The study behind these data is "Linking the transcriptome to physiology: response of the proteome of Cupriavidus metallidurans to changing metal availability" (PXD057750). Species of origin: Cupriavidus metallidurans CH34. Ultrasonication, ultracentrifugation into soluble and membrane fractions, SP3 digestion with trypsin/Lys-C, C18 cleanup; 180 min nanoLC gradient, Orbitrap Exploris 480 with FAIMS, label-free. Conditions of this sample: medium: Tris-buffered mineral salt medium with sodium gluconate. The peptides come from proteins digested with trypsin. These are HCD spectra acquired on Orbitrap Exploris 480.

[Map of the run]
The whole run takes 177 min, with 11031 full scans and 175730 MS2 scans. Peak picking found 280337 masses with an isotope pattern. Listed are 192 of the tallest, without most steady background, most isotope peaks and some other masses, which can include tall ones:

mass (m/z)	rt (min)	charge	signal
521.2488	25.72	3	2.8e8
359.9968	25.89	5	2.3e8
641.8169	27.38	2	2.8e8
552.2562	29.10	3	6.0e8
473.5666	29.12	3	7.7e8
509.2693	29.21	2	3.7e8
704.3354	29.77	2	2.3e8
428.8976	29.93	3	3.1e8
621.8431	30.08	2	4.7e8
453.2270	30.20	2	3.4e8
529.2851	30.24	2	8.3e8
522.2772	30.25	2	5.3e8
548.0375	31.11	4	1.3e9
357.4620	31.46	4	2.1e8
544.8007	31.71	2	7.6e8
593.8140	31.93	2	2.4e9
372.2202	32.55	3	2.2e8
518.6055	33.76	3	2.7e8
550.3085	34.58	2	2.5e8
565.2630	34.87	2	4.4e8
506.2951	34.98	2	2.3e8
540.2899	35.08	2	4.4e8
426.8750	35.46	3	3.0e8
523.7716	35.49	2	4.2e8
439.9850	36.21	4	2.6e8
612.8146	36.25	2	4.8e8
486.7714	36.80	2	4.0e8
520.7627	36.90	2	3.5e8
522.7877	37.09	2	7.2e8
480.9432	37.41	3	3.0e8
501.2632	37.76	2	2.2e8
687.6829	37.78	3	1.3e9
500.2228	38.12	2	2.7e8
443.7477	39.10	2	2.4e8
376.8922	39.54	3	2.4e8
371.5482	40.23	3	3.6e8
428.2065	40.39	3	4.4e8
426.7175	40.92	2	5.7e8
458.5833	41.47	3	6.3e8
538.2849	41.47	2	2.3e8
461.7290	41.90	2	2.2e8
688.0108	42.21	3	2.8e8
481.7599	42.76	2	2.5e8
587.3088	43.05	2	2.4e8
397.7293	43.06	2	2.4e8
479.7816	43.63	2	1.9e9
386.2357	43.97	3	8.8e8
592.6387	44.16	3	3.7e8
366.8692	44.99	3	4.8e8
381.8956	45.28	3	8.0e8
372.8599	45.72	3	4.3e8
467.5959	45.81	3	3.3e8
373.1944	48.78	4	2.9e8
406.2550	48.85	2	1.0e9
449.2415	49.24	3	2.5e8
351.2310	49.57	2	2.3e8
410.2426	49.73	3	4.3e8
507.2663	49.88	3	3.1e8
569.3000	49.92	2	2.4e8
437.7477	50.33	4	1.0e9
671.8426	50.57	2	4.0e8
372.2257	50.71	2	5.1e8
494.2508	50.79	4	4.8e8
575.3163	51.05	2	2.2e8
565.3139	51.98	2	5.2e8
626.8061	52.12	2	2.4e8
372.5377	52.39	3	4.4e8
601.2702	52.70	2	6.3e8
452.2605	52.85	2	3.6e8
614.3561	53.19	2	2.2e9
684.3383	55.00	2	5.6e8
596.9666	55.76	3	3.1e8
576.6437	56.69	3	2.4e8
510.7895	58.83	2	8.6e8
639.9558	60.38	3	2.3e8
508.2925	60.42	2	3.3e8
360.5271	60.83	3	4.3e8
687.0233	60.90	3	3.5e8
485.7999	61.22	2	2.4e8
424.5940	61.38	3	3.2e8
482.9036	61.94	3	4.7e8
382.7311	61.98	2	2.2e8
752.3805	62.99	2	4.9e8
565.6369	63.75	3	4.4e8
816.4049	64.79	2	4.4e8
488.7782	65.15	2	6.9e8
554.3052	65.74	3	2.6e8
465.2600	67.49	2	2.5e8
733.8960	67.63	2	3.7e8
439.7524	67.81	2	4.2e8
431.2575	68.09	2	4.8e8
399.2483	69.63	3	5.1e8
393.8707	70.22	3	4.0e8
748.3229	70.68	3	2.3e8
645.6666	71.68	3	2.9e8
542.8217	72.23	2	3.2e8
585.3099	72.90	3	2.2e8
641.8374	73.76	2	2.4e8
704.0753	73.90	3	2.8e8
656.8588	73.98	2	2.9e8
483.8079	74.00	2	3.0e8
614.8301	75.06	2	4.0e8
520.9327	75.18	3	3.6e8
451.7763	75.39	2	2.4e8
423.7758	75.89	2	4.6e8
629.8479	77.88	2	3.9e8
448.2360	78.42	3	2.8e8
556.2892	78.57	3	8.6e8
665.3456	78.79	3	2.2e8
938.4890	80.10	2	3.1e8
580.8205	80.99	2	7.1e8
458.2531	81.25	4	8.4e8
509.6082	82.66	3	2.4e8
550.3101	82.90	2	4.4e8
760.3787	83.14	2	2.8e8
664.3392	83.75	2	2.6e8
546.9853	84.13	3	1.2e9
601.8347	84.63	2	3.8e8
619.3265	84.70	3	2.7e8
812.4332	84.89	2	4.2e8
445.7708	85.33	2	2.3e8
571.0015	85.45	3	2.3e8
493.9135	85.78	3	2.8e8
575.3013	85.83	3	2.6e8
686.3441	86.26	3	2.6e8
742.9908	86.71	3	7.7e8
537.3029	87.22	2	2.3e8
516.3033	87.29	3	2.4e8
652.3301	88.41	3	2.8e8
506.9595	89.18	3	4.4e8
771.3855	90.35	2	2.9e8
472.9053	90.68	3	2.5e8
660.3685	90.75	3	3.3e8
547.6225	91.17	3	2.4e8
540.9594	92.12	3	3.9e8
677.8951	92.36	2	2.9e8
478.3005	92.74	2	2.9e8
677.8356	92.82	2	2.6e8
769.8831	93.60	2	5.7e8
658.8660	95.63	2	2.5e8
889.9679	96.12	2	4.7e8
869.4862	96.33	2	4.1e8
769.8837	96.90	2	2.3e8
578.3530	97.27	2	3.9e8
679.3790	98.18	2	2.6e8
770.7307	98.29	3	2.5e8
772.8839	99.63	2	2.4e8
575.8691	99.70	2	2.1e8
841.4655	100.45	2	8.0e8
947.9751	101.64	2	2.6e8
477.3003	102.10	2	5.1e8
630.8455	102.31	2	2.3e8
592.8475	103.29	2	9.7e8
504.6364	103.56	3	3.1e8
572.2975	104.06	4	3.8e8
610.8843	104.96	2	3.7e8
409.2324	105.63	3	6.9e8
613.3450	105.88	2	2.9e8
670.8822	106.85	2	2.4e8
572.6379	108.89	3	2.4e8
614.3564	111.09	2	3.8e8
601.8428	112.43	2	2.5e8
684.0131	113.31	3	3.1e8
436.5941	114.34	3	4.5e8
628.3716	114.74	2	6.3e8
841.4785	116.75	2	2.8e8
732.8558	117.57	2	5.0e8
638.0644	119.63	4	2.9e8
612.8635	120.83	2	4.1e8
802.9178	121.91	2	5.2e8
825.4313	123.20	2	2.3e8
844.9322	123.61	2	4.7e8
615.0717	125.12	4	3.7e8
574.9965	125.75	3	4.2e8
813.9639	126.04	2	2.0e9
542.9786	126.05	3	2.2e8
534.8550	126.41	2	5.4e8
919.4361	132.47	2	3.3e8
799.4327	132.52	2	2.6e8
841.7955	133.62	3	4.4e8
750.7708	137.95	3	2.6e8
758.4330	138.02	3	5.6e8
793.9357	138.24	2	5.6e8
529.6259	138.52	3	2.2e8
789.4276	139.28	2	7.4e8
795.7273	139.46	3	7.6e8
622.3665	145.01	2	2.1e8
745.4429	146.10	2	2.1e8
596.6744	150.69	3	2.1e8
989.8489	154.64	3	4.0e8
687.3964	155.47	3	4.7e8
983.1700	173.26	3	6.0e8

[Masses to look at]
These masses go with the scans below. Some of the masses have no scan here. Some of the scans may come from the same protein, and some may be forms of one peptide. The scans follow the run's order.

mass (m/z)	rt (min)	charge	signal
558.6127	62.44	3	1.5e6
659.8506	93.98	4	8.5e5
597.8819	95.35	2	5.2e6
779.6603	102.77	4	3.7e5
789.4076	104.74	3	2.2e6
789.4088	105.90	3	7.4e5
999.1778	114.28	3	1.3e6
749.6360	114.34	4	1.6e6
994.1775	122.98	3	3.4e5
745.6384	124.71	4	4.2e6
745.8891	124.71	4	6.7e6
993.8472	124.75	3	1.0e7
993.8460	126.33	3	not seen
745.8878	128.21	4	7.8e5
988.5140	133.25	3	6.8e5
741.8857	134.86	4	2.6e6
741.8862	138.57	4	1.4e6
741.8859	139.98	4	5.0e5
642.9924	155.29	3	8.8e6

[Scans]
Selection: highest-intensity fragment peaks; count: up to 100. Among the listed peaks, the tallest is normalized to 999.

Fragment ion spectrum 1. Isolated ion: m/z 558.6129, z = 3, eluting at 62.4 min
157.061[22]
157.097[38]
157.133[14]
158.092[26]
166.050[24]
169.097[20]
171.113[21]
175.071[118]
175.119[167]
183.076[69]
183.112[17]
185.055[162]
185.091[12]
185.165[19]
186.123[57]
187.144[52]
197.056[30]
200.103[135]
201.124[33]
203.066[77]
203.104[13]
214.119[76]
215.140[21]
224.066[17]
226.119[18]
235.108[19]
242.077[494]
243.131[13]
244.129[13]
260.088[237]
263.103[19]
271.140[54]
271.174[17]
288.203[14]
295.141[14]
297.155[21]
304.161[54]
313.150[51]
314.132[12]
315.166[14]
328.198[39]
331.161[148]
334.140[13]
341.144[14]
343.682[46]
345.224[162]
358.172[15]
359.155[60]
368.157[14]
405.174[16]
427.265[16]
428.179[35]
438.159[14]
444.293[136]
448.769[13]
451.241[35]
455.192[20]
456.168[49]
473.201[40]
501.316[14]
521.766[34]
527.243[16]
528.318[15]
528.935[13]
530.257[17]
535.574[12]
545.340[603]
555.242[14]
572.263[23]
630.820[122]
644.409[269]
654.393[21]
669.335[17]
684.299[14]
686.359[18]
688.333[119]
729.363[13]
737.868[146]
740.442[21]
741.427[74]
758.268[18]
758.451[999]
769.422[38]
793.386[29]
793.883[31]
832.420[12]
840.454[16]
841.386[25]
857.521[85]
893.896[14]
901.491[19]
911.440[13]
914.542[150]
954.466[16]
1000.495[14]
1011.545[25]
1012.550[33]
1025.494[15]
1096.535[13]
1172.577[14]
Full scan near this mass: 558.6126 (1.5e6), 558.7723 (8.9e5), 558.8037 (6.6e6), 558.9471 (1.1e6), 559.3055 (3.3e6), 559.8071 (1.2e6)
Peak identities:
y1 +R	175.119
y2 +E	304.161
y4 +PE	530.257
y5 +R	686.359
y5(2+)	343.682
y9(2+)	521.766
y11(2+) +FA	630.820
y12(2+) +D	688.333
y13(2+) +V	737.868
b2 +AQ	200.103
y1-NH3	158.092
y5-NH3	669.335
y7-NH3	841.386
y8-NH3	954.466
y9-NH3	1025.494
y10-NH3	1096.535
y14-NH3(2+)	793.386
b2-NH3	183.076
a3	271.174
y14-NH3(2+)+i	793.883
Candidate sequences:
1) AQVDFAALGDRPEER, probability 99%
From: Dihydrolipoyllysine-residue succinyltransferase component of 2-oxoglutarate dehydrogenase complex (sucB, Q1LLP8)

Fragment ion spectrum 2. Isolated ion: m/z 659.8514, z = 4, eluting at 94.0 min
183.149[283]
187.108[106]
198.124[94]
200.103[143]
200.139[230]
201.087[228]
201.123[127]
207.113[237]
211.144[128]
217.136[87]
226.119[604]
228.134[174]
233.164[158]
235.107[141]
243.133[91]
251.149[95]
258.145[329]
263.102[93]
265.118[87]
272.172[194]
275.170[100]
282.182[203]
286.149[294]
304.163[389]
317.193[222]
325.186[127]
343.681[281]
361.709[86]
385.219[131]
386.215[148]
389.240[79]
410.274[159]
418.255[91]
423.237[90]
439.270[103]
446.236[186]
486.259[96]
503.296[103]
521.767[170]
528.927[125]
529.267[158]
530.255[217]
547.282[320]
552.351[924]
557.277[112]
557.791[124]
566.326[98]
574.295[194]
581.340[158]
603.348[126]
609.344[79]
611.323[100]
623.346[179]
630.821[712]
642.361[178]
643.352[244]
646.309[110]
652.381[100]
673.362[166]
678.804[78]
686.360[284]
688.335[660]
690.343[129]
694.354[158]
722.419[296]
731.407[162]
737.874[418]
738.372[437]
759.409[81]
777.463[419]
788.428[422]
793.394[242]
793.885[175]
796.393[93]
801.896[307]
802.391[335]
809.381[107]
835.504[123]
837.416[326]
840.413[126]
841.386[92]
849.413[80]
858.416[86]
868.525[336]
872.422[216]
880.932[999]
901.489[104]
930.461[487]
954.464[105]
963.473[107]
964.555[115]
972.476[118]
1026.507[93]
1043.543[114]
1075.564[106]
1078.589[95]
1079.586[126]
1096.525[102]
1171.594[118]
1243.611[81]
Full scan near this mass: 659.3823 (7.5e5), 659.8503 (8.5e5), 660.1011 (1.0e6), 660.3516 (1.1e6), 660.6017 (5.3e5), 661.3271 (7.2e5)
Relative to scan 1, this peptide measures about 962.56 Da heavier. Recurring here: that scan's y2, y4, y5, y5(2+), y9(2+), y11(2+), y12(2+) and y13(2+).
Peak identities:
y2 +ER	304.163
y4 +PE	530.255
y5 +R	686.360
y5(2+)	343.681
y7 +GD	858.416
y9(2+) +AL	521.767
y10(2+) +A	557.277
y11(2+) +F	630.821
y12(2+) +D	688.335
y13(2+) +V	737.874
y14(2+) +Q	801.896
y15(2+) +A	837.416
y16(2+) +S	880.932
y17(2+) +V	930.461
b5	439.270
b6 +L	552.351
b8 +PQ	777.463
b8(2+)	389.240
y2-H2O	286.149
y7-NH3	841.386
y8-NH3	954.464
y10-NH3	1096.525
y11-NH3	1243.611
y14-NH3(2+)	793.394
y16-NH3(2+)	872.422
int. LP-CO	183.149
int. VS	187.108
int. PQ-CO	198.124
int. AQ	200.103
int. AK	200.139
int. LP	211.144
int. PQ	226.119
int. QV	228.134
int. DF-CO	235.107
int. VSA	258.145
int. DF	263.102
int. PAL	282.182
int. PQV	325.186
int. KPAL	410.274
y13(2+)+i	738.372
y14(2+)+i	802.391
Candidate sequences:
1) AAKPALPQVSAQVDFAALGDRPEER, probability 99%
From: Dihydrolipoyllysine-residue succinyltransferase component of 2-oxoglutarate dehydrogenase complex (sucB, Q1LLP8)

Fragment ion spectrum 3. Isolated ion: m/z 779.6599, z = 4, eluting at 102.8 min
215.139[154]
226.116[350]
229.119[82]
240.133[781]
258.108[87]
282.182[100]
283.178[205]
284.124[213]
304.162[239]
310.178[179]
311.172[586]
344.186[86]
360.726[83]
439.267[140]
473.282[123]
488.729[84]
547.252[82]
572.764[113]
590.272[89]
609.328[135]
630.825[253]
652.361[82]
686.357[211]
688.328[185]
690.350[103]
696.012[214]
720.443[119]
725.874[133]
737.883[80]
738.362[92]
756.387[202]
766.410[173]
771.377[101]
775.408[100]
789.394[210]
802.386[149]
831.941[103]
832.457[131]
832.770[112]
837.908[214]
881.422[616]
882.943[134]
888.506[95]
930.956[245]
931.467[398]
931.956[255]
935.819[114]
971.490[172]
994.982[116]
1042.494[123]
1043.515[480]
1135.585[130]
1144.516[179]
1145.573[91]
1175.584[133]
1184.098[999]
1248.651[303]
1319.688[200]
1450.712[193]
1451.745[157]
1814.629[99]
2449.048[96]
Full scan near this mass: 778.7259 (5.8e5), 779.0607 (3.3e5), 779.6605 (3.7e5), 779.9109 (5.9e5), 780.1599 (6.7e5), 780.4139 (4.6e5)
Against scan 2, the neutral mass is about 479.23 Da heavier. The peaks in common include scan 2's y2, y5, y11(2+) and y12(2+).
Peak identities:
y2 +ER	304.162
y5 +RPE	686.357
y8 +LGD	971.490
y11(2+) +FAA	630.825
y12(2+) +D	688.328
y14(2+) +Q[Deamidated]V	802.386
y15(2+) +A	837.908
y16(2+) +S	881.422
y17(2+) +V	930.956
y18(2+) +Q	994.982
y19(2+) +P	1043.515
y19(3+)	696.012
y21(2+) +AL	1135.585
y22(2+) +P	1184.098
y27(3+)	935.819
b3 +AAP	240.133
b4 +A	311.172
y22-NH3(2+)	1175.584
a4	283.178
precursor-NH3(4+)	775.408
int. PQ	226.116
int. Q[Deamidated]V	229.119
int. PAL	282.182
int. PAAAK	439.267
Candidate sequences:
1) AAPAPAAAKPALPQVSAQ[Deamidated]VDFAALGDRPEER, probability 75%
From: Dihydrolipoyllysine-residue succinyltransferase component of 2-oxoglutarate dehydrogenase complex (sucB, Q1LLP8), if the peptide is right

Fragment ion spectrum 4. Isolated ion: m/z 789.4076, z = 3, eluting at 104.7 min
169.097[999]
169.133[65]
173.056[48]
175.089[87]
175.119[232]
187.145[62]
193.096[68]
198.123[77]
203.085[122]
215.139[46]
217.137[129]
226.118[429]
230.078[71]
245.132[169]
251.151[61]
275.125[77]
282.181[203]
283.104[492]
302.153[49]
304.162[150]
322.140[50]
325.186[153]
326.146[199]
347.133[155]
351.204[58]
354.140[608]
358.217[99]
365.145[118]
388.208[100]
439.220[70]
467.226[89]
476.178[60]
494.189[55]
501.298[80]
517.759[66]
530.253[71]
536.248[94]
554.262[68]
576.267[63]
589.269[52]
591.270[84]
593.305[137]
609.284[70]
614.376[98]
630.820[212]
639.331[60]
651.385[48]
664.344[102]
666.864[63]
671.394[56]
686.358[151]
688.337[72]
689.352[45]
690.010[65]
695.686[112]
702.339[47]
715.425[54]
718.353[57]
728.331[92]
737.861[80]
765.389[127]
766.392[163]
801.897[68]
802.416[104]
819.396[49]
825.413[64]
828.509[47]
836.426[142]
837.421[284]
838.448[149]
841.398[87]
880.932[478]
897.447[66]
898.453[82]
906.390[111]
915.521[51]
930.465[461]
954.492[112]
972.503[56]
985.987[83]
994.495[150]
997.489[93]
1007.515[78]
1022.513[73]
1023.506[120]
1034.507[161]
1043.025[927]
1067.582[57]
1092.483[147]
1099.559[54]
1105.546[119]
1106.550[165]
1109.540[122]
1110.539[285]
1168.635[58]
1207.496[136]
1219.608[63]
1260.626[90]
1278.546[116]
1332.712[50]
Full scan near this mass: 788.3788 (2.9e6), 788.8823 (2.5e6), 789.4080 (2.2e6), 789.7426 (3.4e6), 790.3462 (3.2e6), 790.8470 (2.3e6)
Compared with scan 2, the neutral mass is about 270.18 Da lighter. The peaks in common include scan 2's y5, y11(2+), y12(2+), y13(2+), y14(2+), y15(2+), y16(2+) and y17(2+). Moved by the same mass: that scan's b5 to 169.097 (b2 here), b6 to 282.181 (b3 here).
Peak identities:
y1 +R	175.119
y2 +E	304.162
y4 +PE	530.253
y5 +R	686.358
y11	1260.626
y11(2+)	630.820
y12(2+) +D	688.337
y13(2+) +V	737.861
y14(2+) +Q	801.897
y15(2+) +A	837.421
y16(2+) +S	880.932
y17(2+) +V	930.465
y18(2+) +Q	994.495
y19(2+) +P	1043.025
y19(3+)	695.686
y20(2+) +L	1099.559
b2 +PA	169.097
b3 +L	282.181
y18-NH3(2+)	985.987
y19-NH3(2+)	1034.507
int. PQV	325.186
Candidate sequences:
1) PALPQVSAQVDFAALGDRPEER, probability 99%
From: Dihydrolipoyllysine-residue succinyltransferase component of 2-oxoglutarate dehydrogenase complex (sucB, Q1LLP8)

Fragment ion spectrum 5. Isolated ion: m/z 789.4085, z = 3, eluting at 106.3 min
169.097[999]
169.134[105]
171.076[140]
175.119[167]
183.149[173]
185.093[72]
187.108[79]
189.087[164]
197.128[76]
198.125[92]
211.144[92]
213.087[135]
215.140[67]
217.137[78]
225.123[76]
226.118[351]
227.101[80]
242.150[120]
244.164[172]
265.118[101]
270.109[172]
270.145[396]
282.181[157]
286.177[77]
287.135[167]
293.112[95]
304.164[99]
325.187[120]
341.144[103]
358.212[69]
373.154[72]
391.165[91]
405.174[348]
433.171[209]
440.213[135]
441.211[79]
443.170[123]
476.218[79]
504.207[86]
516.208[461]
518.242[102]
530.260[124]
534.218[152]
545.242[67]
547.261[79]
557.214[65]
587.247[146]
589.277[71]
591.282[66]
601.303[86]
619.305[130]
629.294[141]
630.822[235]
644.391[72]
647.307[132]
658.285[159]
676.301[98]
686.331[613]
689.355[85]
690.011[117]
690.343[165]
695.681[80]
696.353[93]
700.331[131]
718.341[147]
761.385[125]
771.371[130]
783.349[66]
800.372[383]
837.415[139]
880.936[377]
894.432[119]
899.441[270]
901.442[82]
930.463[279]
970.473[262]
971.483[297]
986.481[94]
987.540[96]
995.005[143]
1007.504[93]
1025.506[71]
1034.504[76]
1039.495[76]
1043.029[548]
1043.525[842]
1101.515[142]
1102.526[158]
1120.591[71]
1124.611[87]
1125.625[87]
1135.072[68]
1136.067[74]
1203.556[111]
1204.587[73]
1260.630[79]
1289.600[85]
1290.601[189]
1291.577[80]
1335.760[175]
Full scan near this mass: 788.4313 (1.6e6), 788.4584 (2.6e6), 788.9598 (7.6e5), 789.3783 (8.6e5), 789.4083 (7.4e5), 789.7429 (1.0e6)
The same precursor as scan 4, but 2 min later. The peaks in common include scan 4's y4, y11, y11(2+), y15(2+), y16(2+), y17(2+), y19(2+) and y19(3+).
Peak identities:
y1 +R	175.119
y2 +E	304.164
y4 +PE	530.260
y8	971.483
y11 +FAA	1260.630
y11(2+)	630.822
y15(2+)	837.415
y16(2+) +S	880.936
y17(2+) +V	930.463
y19(2+) +PQ	1043.029
y19(3+)	695.681
y21(2+) +AL	1135.072
b2 +PA	169.097
b3 +L	282.181
y2-NH3	287.135
y9-NH3	1025.506
y19-NH3(2+)	1034.504
int. ALG	242.150
int. PQV	325.187
int. DFAA	405.174
y19(2+)+i	1043.525
Candidate sequences:
1) PALPQVSAQVDFAALGDRPEER, probability 99%
From: Dihydrolipoyllysine-residue succinyltransferase component of 2-oxoglutarate dehydrogenase complex (sucB, Q1LLP8)

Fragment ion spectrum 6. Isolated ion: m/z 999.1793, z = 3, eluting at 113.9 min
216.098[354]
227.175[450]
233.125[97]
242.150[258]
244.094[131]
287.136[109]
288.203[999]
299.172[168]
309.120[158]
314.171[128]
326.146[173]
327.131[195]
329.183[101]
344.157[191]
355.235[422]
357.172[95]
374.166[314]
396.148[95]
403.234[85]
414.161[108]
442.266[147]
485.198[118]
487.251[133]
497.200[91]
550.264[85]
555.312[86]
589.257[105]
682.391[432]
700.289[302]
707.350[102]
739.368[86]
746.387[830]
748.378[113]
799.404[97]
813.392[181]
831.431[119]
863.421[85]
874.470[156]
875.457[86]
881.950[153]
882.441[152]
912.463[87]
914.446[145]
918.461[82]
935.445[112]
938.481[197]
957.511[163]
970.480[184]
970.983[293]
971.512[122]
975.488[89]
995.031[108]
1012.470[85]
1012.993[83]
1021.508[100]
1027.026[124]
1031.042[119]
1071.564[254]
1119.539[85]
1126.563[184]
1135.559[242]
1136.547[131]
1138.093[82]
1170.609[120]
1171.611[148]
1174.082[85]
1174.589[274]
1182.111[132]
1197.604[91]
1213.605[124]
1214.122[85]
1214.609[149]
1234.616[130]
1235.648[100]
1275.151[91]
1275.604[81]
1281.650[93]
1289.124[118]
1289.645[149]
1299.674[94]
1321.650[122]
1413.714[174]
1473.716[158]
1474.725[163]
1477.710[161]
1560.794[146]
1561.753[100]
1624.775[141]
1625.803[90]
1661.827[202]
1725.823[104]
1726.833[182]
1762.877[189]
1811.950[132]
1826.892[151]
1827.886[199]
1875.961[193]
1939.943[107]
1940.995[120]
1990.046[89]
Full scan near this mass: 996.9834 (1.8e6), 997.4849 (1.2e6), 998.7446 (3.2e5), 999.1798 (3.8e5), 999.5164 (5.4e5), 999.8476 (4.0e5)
Peak identities:
y2 +LR	288.203
y3 +D	403.234
y4 +M[Oxidation]	550.264
y6 +PV	746.387
y7 +K	874.470
y8 +M[Oxidation]	1021.508
y9 +N	1135.559
y10 +V	1234.616
y12 +NE	1477.710
y12(2+)	739.368
y13 +F	1624.775
y14 +T	1725.823
y14(2+)	863.421
y15 +T	1826.892
y16 +L	1939.943
y16(2+)	970.480
y17(2+) +I	1027.026
y21(2+)	1213.605
b2 +LI	227.175
b3 +Q	355.235
b4 +S	442.266
b21(2+)	1174.082
y6-CH4SO	682.391
y8-CH4SO	957.511
y9-CH4SO	1071.564
y11-CH4SO	1299.674
y12-CH4SO	1413.714
y14-CH4SO	1661.827
y15-CH4SO	1762.877
y16-CH4SO	1875.961
y16-CH4SO(2+)	938.481
y17-CH4SO(2+)	995.031
b22-H2O(2+)	1214.609
int. TNA	287.136
int. NAI	299.172
int. QSQ-H2O	326.146
int. IQS	329.183
int. QSQ	344.157
int. STNA	374.166
y16(2+)+i	970.983
y14+i	1726.833
y15+i	1827.886
Candidate sequences:
1) LIQSQSTNAILTTFNEVNM[Oxidation]KPVM[Oxidation]DLR, probability 99%
From: Dihydrolipoyllysine-residue succinyltransferase component of 2-oxoglutarate dehydrogenase complex (sucB, Q1LLP8)

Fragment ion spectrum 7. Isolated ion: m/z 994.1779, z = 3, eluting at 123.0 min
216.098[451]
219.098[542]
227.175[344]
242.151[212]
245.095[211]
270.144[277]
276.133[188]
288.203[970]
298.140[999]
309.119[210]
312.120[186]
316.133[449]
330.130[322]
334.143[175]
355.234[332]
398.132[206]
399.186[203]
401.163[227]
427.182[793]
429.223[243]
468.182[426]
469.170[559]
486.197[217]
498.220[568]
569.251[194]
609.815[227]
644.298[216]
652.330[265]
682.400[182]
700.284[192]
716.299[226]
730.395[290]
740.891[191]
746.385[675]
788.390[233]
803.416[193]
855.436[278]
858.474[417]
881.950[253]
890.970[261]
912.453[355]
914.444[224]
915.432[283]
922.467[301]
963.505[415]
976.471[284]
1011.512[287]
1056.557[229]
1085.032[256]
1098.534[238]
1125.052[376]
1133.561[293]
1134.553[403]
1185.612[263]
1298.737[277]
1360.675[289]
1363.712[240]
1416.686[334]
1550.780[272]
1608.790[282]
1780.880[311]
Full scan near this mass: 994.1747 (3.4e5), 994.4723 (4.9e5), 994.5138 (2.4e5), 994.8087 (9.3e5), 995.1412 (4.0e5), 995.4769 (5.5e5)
Peak identities:
y2 +LR	288.203
y6	730.395
y7 +K	858.474
y10(2+) +VNM[Oxidation]	609.815
y13 +FNE	1608.790
y14(2+) +T	855.436
b2 +LI	227.175
b3 +Q	355.234
b10	1056.557
Candidate sequences:
1) LIQSQSTNAILTTFNEVNM[Oxidation]KPVMDLR as its M+1 isotope, probability 35%
2) LIQSQSTN[Deamidated]AILTTFNEVNM[Oxidation]KPVMDLR, probability 25%
3) LIQSQSTNAILTTFNEVNMKPVM[Oxidation]DLR as its M+1 isotope, probability 15%
4) LIQSQ[Deamidated]STNAILTTFNEVNM[Oxidation]KPVMDLR, probability 5%
From: Dihydrolipoyllysine-residue succinyltransferase component of 2-oxoglutarate dehydrogenase complex (sucB, Q1LLP8)

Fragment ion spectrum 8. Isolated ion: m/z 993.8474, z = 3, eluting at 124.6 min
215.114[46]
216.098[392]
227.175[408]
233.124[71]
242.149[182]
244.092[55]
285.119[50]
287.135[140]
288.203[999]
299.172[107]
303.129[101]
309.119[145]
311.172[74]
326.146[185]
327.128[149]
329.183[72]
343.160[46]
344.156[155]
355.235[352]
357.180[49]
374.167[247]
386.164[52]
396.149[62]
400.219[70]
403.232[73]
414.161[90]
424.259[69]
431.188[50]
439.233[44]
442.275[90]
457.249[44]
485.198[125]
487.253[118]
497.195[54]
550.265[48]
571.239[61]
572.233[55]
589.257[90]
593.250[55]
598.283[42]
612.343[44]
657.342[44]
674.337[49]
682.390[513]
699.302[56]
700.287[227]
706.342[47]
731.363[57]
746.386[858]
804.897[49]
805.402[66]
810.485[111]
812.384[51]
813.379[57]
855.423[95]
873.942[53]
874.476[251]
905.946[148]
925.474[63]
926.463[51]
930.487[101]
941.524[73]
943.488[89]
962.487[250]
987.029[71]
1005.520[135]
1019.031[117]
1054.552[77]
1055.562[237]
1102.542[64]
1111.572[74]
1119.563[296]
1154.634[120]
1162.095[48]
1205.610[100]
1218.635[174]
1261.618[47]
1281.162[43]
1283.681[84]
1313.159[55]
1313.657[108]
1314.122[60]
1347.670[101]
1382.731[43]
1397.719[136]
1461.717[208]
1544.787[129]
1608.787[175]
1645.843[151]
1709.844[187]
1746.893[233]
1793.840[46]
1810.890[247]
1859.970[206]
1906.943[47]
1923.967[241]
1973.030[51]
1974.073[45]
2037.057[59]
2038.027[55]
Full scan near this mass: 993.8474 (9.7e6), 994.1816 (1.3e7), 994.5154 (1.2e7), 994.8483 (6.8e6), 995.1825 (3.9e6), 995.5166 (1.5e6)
Compared with scan 6, the neutral mass is about 16.00 Da lighter. Shared peaks include that scan's b2, b3, y2, y3, y4, y6 and y7. Shifted by that mass, divided by the ion's charge: that scan's y8 to 1005.520, y9 to 1119.563, y10 to 1218.635, y12 to 1461.717, y12(2+) to 731.363.
Peak identities:
y2 +LR	288.203
y3 +D	403.232
y4 +M[Oxidation]	550.265
y6 +PV	746.386
y7 +K	874.476
y8 +M	1005.520
y9 +N	1119.563
y10 +V	1218.635
y11 +E	1347.670
y11(2+)	674.337
y12 +N	1461.717
y12(2+)	731.363
y13 +F	1608.787
y13(2+)	804.897
y14 +T	1709.844
y14(2+)	855.423
y15 +T	1810.890
y15(2+)	905.946
y16 +L	1923.967
y16(2+)	962.487
y17 +I	2037.057
y17(2+)	1019.031
y18(2+) +A	1054.552
y19(2+) +N	1111.572
y20(2+) +T	1162.095
y21(2+) +S	1205.610
y23(2+) +SQ	1313.159
b2 +LI	227.175
b3 +Q	355.235
b9	943.488
y6-CH4SO	682.390
y7-CH4SO	810.485
y8-CH4SO	941.524
y9-CH4SO	1055.562
y9-NH3	1102.542
y10-CH4SO	1154.634
y11-CH4SO	1283.681
y12-CH4SO	1397.719
y13-CH4SO	1544.787
y14-CH4SO	1645.843
y15-CH4SO	1746.893
y15-NH3	1793.840
y15-CH4SO(2+)	873.942
y16-CH4SO	1859.970
y16-NH3	1906.943
y16-CH4SO(2+)	930.487
y17-CH4SO(2+)	987.029
y23-CH4SO(2+)	1281.162
b4-H2O	424.259
b9-H2O	925.474
b9-NH3	926.463
int. QS	216.098
int. IQ	242.149
int. NE	244.092
int. SQS-H2O	285.119
int. TNA	287.135
int. NAI	299.172
int. SQS	303.129
int. IQS-H2O	311.172
int. QSQ-H2O	326.146
int. IQS	329.183
int. NEV	343.160
int. QSQ	344.156
int. STNA	374.167
int. TNAI	400.219
int. QSQS	431.188
y13(2+)+i	805.402
y23(2+)+i	1313.657
Candidate sequences:
1) LIQSQSTNAILTTFNEVNMKPVM[Oxidation]DLR, probability 99%
From: Dihydrolipoyllysine-residue succinyltransferase component of 2-oxoglutarate dehydrogenase complex (sucB, Q1LLP8)

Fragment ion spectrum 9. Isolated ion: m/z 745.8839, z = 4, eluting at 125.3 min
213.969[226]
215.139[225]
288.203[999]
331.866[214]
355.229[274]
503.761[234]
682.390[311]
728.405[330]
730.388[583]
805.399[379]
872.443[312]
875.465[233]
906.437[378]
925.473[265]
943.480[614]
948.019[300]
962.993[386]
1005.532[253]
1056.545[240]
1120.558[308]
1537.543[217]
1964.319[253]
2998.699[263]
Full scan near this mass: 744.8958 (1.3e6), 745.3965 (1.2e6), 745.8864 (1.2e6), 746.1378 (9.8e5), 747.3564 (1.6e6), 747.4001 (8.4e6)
Against scan 8, the neutral mass is about 0.99 Da heavier. The peaks in common include that scan's b3, b9, y2 and y8. Moved by the same mass, divided by the ion's charge: that scan's y9 to 1120.558, y13(2+) to 805.399, y15(2+) to 906.437, y16(2+) to 962.993.
Peak identities:
y2 +LR	288.203
y6	730.388
y8 +M[Oxidation]K	1005.532
y9 +N[Deamidated]	1120.558
y13(2+)	805.399
y15(2+) +TT	906.437
y16(2+) +L	962.993
b3 +LIQ	355.229
b8	872.443
b9 +A	943.480
y9-CH4SO	1056.545
b9-H2O	925.473
int. LT	215.139
Candidate sequences:
1) LIQSQSTNAILTTFNEVN[Deamidated]M[Oxidation]KPVMDLR, probability 80%
2) LIQSQSTNAILTTFN[Deamidated]EVNM[Oxidation]KPVMDLR, probability 5%
From: Dihydrolipoyllysine-residue succinyltransferase component of 2-oxoglutarate dehydrogenase complex (sucB, Q1LLP8)

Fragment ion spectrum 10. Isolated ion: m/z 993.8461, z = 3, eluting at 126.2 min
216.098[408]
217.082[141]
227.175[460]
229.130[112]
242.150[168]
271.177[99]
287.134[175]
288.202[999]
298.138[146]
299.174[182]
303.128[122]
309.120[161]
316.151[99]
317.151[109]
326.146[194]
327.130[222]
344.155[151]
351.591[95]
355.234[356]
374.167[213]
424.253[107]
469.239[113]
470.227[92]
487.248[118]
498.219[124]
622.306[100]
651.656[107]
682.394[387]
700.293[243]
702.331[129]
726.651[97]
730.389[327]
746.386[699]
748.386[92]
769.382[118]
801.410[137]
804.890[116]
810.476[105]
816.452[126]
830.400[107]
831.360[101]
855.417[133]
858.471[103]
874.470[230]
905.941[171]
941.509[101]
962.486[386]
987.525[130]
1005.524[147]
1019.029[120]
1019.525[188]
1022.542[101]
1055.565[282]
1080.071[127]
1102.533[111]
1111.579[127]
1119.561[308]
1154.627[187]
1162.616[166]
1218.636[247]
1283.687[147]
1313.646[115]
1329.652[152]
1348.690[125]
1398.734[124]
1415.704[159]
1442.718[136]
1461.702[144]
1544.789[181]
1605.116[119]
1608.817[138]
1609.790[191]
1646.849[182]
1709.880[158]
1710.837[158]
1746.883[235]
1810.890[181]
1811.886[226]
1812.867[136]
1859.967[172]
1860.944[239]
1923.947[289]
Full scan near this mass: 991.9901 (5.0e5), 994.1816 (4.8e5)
Same precursor as scan 8, but 2 min later. Shared peaks include that scan's y13(2+), y14(2+), y15, y15(2+), y16, y16(2+), y17(2+) and y19(2+).
Peak identities:
y2 +LR	288.202
y6	746.386
y7 +K	874.470
y8 +M	1005.524
y9 +N	1119.561
y10 +V	1218.636
y12 +NE	1461.702
y13 +F	1608.817
y13(2+)	804.890
y14(2+) +T	855.417
y15 +T	1810.890
y15(2+)	905.941
y16 +L	1923.947
y16(2+)	962.486
y17(2+) +I	1019.029
y19(2+) +NA	1111.579
b2 +LI	227.175
b3 +Q	355.234
b17	1860.944
y2-NH3	271.177
y7-CH4SO	810.476
y8-H2O	987.525
y9-CH4SO	1055.565
y9-NH3	1102.533
y10-CH4SO	1154.627
y11-H2O	1329.652
y13-CH4SO	1544.789
y15-CH4SO	1746.883
y16-CH4SO	1859.967
b4-H2O	424.253
int. TNA	287.134
int. SQS	303.128
int. QSQ-H2O	326.146
int. QSQ	344.155
int. STNA	374.167
y17(2+)+i	1019.525
y15+i	1811.886
Candidate sequences:
1) LIQSQSTNAILTTFNEVNMKPVM[Oxidation]DLR, probability 85%
2) LIQSQSTNAILTTFNEVNM[Oxidation]KPVMDLR, probability 10%
From: Dihydrolipoyllysine-residue succinyltransferase component of 2-oxoglutarate dehydrogenase complex (sucB, Q1LLP8)

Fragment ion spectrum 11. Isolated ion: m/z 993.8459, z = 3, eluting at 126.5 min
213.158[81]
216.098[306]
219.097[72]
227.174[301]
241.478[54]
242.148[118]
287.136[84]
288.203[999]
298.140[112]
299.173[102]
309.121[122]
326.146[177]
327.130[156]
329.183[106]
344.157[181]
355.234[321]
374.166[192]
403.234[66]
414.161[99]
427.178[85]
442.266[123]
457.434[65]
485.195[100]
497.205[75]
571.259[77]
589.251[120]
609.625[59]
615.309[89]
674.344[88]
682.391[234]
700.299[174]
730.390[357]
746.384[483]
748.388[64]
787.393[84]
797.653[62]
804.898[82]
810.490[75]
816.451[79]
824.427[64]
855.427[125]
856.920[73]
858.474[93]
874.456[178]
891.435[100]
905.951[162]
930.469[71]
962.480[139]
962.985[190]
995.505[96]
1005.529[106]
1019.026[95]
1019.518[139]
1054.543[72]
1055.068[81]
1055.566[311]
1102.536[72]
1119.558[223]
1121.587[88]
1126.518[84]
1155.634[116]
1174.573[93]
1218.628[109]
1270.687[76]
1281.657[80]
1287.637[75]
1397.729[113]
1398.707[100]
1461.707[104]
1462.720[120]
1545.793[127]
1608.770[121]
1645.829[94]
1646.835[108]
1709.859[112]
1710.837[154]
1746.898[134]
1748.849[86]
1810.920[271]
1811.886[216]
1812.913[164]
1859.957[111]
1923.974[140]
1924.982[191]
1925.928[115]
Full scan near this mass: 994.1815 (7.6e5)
The same precursor as scan 10 and at about the same time. A modification may sit on another residue here, which would move the fragments between the two sites. Recurring here: scan 10's y10, y12, y13(2+), y14(2+), y15(2+), y16, y16(2+) and y17(2+).
Peak identities:
y2 +LR	288.203
y3 +D	403.234
y6 +PVM	730.390
y7 +K	858.474
y8 +M[Oxidation]	1005.529
y9 +N	1119.558
y10 +V	1218.628
y11(2+) +E	674.344
y12 +N	1461.707
y13 +F	1608.770
y13(2+)	804.898
y14 +T	1709.859
y14(2+)	855.427
y15(2+) +T	905.951
y16 +L	1923.974
y16(2+)	962.480
y17(2+) +I	1019.026
y18(2+) +A	1054.543
b2 +LI	227.174
b3 +Q	355.234
b4 +S	442.266
b12	1270.687
y9-CH4SO	1055.566
y9-NH3	1102.536
y14-CH4SO	1645.829
y16-CH4SO	1859.957
int. TNA	287.136
int. NAI	299.173
int. QSQ-H2O	326.146
int. IQS	329.183
int. QSQ	344.157
int. STNA	374.166
y16(2+)+i	962.985
y12+i	1462.720
y14-CH4SO+i	1646.835
y16+i	1924.982
Candidate sequences:
1) LIQSQSTNAILTTFNEVNM[Oxidation]KPVMDLR, probability 85%
2) LIQSQSTNAILTTFNEVNMKPVM[Oxidation]DLR, probability 15%
From: Dihydrolipoyllysine-residue succinyltransferase component of 2-oxoglutarate dehydrogenase complex (sucB, Q1LLP8)

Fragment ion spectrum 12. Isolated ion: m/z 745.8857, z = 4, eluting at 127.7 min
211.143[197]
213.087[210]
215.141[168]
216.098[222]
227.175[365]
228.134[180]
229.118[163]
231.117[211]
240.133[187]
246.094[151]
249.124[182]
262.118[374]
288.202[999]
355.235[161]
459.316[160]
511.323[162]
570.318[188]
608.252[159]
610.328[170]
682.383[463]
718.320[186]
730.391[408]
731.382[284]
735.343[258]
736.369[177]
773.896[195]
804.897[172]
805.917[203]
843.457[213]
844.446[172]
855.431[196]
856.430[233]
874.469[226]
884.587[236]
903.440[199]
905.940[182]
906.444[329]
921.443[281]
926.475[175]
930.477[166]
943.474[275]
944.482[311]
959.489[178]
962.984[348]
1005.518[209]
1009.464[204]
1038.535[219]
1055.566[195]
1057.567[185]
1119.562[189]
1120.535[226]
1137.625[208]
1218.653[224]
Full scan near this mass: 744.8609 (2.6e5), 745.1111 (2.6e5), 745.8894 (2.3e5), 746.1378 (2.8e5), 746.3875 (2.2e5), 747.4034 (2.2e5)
Peak identities:
y2 +LR	288.202
y6	730.391
y8 +M[Oxidation]K	1005.518
y9 +N	1119.562
y10 +V	1218.653
y13(2+) +FNE	804.897
y14(2+) +T	855.431
y15(2+) +T	905.940
b2 +LI	227.175
b3 +Q	355.235
b5 +SQ	570.318
b9	943.474
y9-CH4SO	1055.566
y15(2+)+i	906.444
b9+i	944.482
Candidate sequences:
1) LIQSQSTNAILTTFNEVNM[Oxidation]KPVMDLR as its M+1 isotope, probability 50%
2) LIQSQSTN[Deamidated]AILTTFNEVNM[Oxidation]KPVMDLR, probability 25%
From: Dihydrolipoyllysine-residue succinyltransferase component of 2-oxoglutarate dehydrogenase complex (sucB, Q1LLP8), if the peptide is right

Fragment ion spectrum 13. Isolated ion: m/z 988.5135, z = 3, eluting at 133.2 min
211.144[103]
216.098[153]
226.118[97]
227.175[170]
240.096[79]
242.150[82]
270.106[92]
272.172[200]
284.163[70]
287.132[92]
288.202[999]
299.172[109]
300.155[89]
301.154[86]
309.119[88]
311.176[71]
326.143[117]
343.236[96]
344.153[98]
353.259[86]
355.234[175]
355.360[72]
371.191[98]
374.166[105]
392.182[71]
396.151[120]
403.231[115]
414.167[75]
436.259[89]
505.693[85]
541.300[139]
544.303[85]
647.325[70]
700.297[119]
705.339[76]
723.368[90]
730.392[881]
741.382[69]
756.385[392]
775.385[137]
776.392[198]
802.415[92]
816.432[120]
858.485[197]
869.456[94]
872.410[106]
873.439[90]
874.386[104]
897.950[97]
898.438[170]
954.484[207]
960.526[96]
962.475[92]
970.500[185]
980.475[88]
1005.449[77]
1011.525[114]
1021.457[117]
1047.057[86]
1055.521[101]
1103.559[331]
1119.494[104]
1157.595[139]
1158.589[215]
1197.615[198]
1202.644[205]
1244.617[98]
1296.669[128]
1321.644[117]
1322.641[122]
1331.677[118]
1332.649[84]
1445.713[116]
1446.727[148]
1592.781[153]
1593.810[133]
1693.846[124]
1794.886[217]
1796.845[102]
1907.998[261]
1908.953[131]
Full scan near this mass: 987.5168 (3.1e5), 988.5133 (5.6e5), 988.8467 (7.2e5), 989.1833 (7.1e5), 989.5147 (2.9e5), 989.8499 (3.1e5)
Relative to scan 11, this peptide measures about 16.00 Da lighter. The peaks in common include that scan's b2, b3, y2, y3, y6 and y7. Shifted by that mass: scan 11's y9 to 1103.559, y10 to 1202.644, y12 to 1445.713, y13 to 1592.781, y14 to 1693.846.
Peak identities:
y2 +LR	288.202
y3 +D	403.231
y6 +PVM	730.392
y7 +K	858.485
y9 +NM	1103.559
y10 +V	1202.644
y11 +E	1331.677
y12 +N	1445.713
y12(2+)	723.368
y13 +F	1592.781
y14 +T	1693.846
y15 +T	1794.886
y15(2+)	897.950
y16 +L	1907.998
y16(2+)	954.484
y21(2+)	1197.615
b2 +LI	227.175
b3 +Q	355.234
b7-NH3	741.382
b21-NH3(2+)	1157.595
int. QS	216.098
int. IQ	242.150
int. NAI	299.172
int. STNA	374.166
y12+i	1446.727
Candidate sequences:
1) LIQSQSTNAILTTFNEVNMKPVMDLR, probability 99%
From: Dihydrolipoyllysine-residue succinyltransferase component of 2-oxoglutarate dehydrogenase complex (sucB, Q1LLP8)

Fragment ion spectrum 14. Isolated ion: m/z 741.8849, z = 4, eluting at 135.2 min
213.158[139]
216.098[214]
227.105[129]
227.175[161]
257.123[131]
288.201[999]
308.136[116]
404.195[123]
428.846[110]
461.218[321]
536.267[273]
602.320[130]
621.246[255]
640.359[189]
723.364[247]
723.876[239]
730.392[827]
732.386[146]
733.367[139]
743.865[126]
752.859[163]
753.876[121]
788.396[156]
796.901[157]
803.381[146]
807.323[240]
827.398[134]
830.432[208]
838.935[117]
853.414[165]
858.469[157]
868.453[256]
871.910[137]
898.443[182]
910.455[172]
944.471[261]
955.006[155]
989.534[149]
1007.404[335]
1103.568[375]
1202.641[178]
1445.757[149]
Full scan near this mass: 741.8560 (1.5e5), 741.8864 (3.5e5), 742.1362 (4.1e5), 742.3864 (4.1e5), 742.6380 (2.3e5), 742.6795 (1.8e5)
Relative to scan 13, this peptide measures about 0.99 Da heavier. The peaks in common include scan 13's b2, y2, y6, y9, y10 and y12(2+).
Peak identities:
y2 +LR	288.201
y6	730.392
y8 +MK	989.534
y9 +N	1103.568
y10 +V	1202.641
y12(2+) +NE	723.364
y13(2+) +F	796.901
b2 +LI	227.175
b9	944.471
y13-NH3(2+)	788.396
Candidate sequences:
1) LIQSQSTN[Deamidated]AILTTFNEVNMKPVMDLR, probability 55%
2) LIQ[Deamidated]SQSTNAILTTFNEVNMKPVMDLR, probability 20%
3) LIQSQ[Deamidated]STNAILTTFNEVNMKPVMDLR, probability 15%
From: Dihydrolipoyllysine-residue succinyltransferase component of 2-oxoglutarate dehydrogenase complex (sucB, Q1LLP8)

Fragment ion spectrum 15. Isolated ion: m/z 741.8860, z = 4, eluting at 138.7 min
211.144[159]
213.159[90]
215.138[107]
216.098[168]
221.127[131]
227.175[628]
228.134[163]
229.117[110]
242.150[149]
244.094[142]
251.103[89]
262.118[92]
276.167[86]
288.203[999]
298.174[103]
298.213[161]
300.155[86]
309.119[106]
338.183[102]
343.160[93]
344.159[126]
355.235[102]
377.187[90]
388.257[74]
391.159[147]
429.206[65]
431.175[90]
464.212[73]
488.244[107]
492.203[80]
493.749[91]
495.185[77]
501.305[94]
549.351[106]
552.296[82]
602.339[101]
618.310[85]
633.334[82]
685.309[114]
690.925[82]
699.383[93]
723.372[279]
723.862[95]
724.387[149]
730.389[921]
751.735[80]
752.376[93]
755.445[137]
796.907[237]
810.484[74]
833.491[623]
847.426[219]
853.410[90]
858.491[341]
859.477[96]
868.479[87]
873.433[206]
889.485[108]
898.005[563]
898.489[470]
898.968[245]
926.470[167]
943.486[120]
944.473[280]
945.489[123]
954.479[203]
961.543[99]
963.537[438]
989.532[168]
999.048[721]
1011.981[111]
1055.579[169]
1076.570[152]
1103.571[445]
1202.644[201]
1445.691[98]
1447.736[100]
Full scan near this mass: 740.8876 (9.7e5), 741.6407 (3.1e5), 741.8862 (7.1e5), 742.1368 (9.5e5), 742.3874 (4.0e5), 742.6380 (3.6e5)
Relative to scan 13, this peptide measures about 1.00 Da heavier. Shared peaks include that scan's b3, y2, y6, y7, y9, y10, y12(2+) and y16(2+).
Peak identities:
y2 +LR	288.203
y5 +VMD	633.334
y6 +P	730.389
y7 +K	858.491
y8 +M	989.532
y9 +N	1103.571
y9(2+)	552.296
y10 +V	1202.644
y12(2+) +NE	723.372
y13(2+) +F	796.907
y14(2+) +T	847.426
y16(2+) +LT	954.479
b2 +LI	227.175
b3 +Q	355.235
b8	873.433
b9 +A	944.473
y16-H2O(2+)	945.489
b9-H2O	926.470
int. AIL	298.213
int. N[Deamidated]AI	300.155
int. NEV	343.160
int. QSQ	344.159
int. FNE	391.159
int. TTFN	464.212
Candidate sequences:
1) LIQSQSTN[Deamidated]AILTTFNEVNMKPVMDLR, probability 75%
2) LIQSQ[Deamidated]STNAILTTFNEVNMKPVMDLR, probability 10%
From: Dihydrolipoyllysine-residue succinyltransferase component of 2-oxoglutarate dehydrogenase complex (sucB, Q1LLP8)

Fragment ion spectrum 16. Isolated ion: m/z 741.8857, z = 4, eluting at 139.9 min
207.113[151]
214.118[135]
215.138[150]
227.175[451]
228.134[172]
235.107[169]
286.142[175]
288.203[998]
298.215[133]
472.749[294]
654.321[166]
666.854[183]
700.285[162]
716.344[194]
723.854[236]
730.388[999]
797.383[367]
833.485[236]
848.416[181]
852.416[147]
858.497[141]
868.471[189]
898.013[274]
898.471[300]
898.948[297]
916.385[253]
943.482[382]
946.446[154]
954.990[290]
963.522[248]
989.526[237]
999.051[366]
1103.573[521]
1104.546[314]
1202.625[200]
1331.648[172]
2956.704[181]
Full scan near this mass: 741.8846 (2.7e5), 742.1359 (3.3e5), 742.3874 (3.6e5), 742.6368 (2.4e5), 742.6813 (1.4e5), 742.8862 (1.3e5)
Relative to scan 13, the neutral mass is about 1.00 Da heavier. Recurring here: that scan's b2, y2, y6, y7, y9 and y10. Shifted by that mass, divided by the ion's charge: that scan's y12(2+) to 723.854, y16(2+) to 954.990.
Peak identities:
y2 +LR	288.203
y6	730.388
y7 +K	858.497
y8 +M	989.526
y9 +N	1103.573
y10 +V	1202.625
y12(2+) +N[Deamidated]E	723.854
y13(2+) +F	797.383
y16(2+) +LTT	954.990
b2 +LI	227.175
b9	943.482
int. VN	214.118
int. LT	215.138
int. AIL	298.215
Candidate sequences:
1) LIQSQSTNAILTTFN[Deamidated]EVNMKPVMDLR, probability 80%
2) LIQSQSTNAILTTFNEVN[Deamidated]MKPVMDLR, probability 5%
From: Dihydrolipoyllysine-residue succinyltransferase component of 2-oxoglutarate dehydrogenase complex (sucB, Q1LLP8)

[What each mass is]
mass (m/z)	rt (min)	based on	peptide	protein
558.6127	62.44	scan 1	AQVDFAALGDRPEER	sucB
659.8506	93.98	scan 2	AAKPALPQVSAQVDFAALGDRPEER	sucB
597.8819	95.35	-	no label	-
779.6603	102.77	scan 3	AAPAPAAAKPALPQVSAQ[Deamidated]VDFAALGDRPEER (uncertain)	sucB, if the peptide is right
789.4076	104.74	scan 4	PALPQVSAQVDFAALGDRPEER	sucB
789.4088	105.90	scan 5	PALPQVSAQVDFAALGDRPEER	sucB
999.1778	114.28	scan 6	LIQSQSTNAILTTFNEVNM[Oxidation]KPVM[Oxidation]DLR	sucB
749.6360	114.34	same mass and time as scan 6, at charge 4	LIQSQSTNAILTTFNEVNM[Oxidation]KPVM[Oxidation]DLR	sucB
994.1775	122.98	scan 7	LIQSQSTNAILTTFNEVNM[Oxidation]KPVMDLR as its M+1 isotope (modification uncertain)	sucB
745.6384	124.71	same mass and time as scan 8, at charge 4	LIQSQSTNAILTTFNEVNMKPVM[Oxidation]DLR	sucB
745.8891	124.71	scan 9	LIQSQSTNAILTTFNEVN[Deamidated]M[Oxidation]KPVMDLR (site uncertain)	sucB
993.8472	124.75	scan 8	LIQSQSTNAILTTFNEVNMKPVM[Oxidation]DLR	sucB
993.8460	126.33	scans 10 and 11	LIQSQSTNAILTTFNEVNMKPVM[Oxidation]DLR (site uncertain)	sucB
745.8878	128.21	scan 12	LIQSQSTNAILTTFNEVNM[Oxidation]KPVMDLR as its M+1 isotope (uncertain)	sucB, if the peptide is right
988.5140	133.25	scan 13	LIQSQSTNAILTTFNEVNMKPVMDLR	sucB
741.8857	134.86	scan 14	LIQSQSTN[Deamidated]AILTTFNEVNMKPVMDLR (uncertain)	sucB
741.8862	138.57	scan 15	LIQSQSTN[Deamidated]AILTTFNEVNMKPVMDLR (uncertain)	sucB
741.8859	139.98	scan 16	LIQSQSTNAILTTFN[Deamidated]EVNMKPVMDLR (site uncertain)	sucB
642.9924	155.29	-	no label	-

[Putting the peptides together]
- Scans 1, 2, 4, 5, 6, 7, 8, 9, 10, 11, 13, 14, 15 and 16: 4 peptides of Dihydrolipoyllysine-residue succinyltransferase component of 2-oxoglutarate dehydrogenase complex (sucB, Q1LLP8). These scans cover residues 168-192 and 206-231 of its 419 residues. Scans 3 and 12 may belong here too.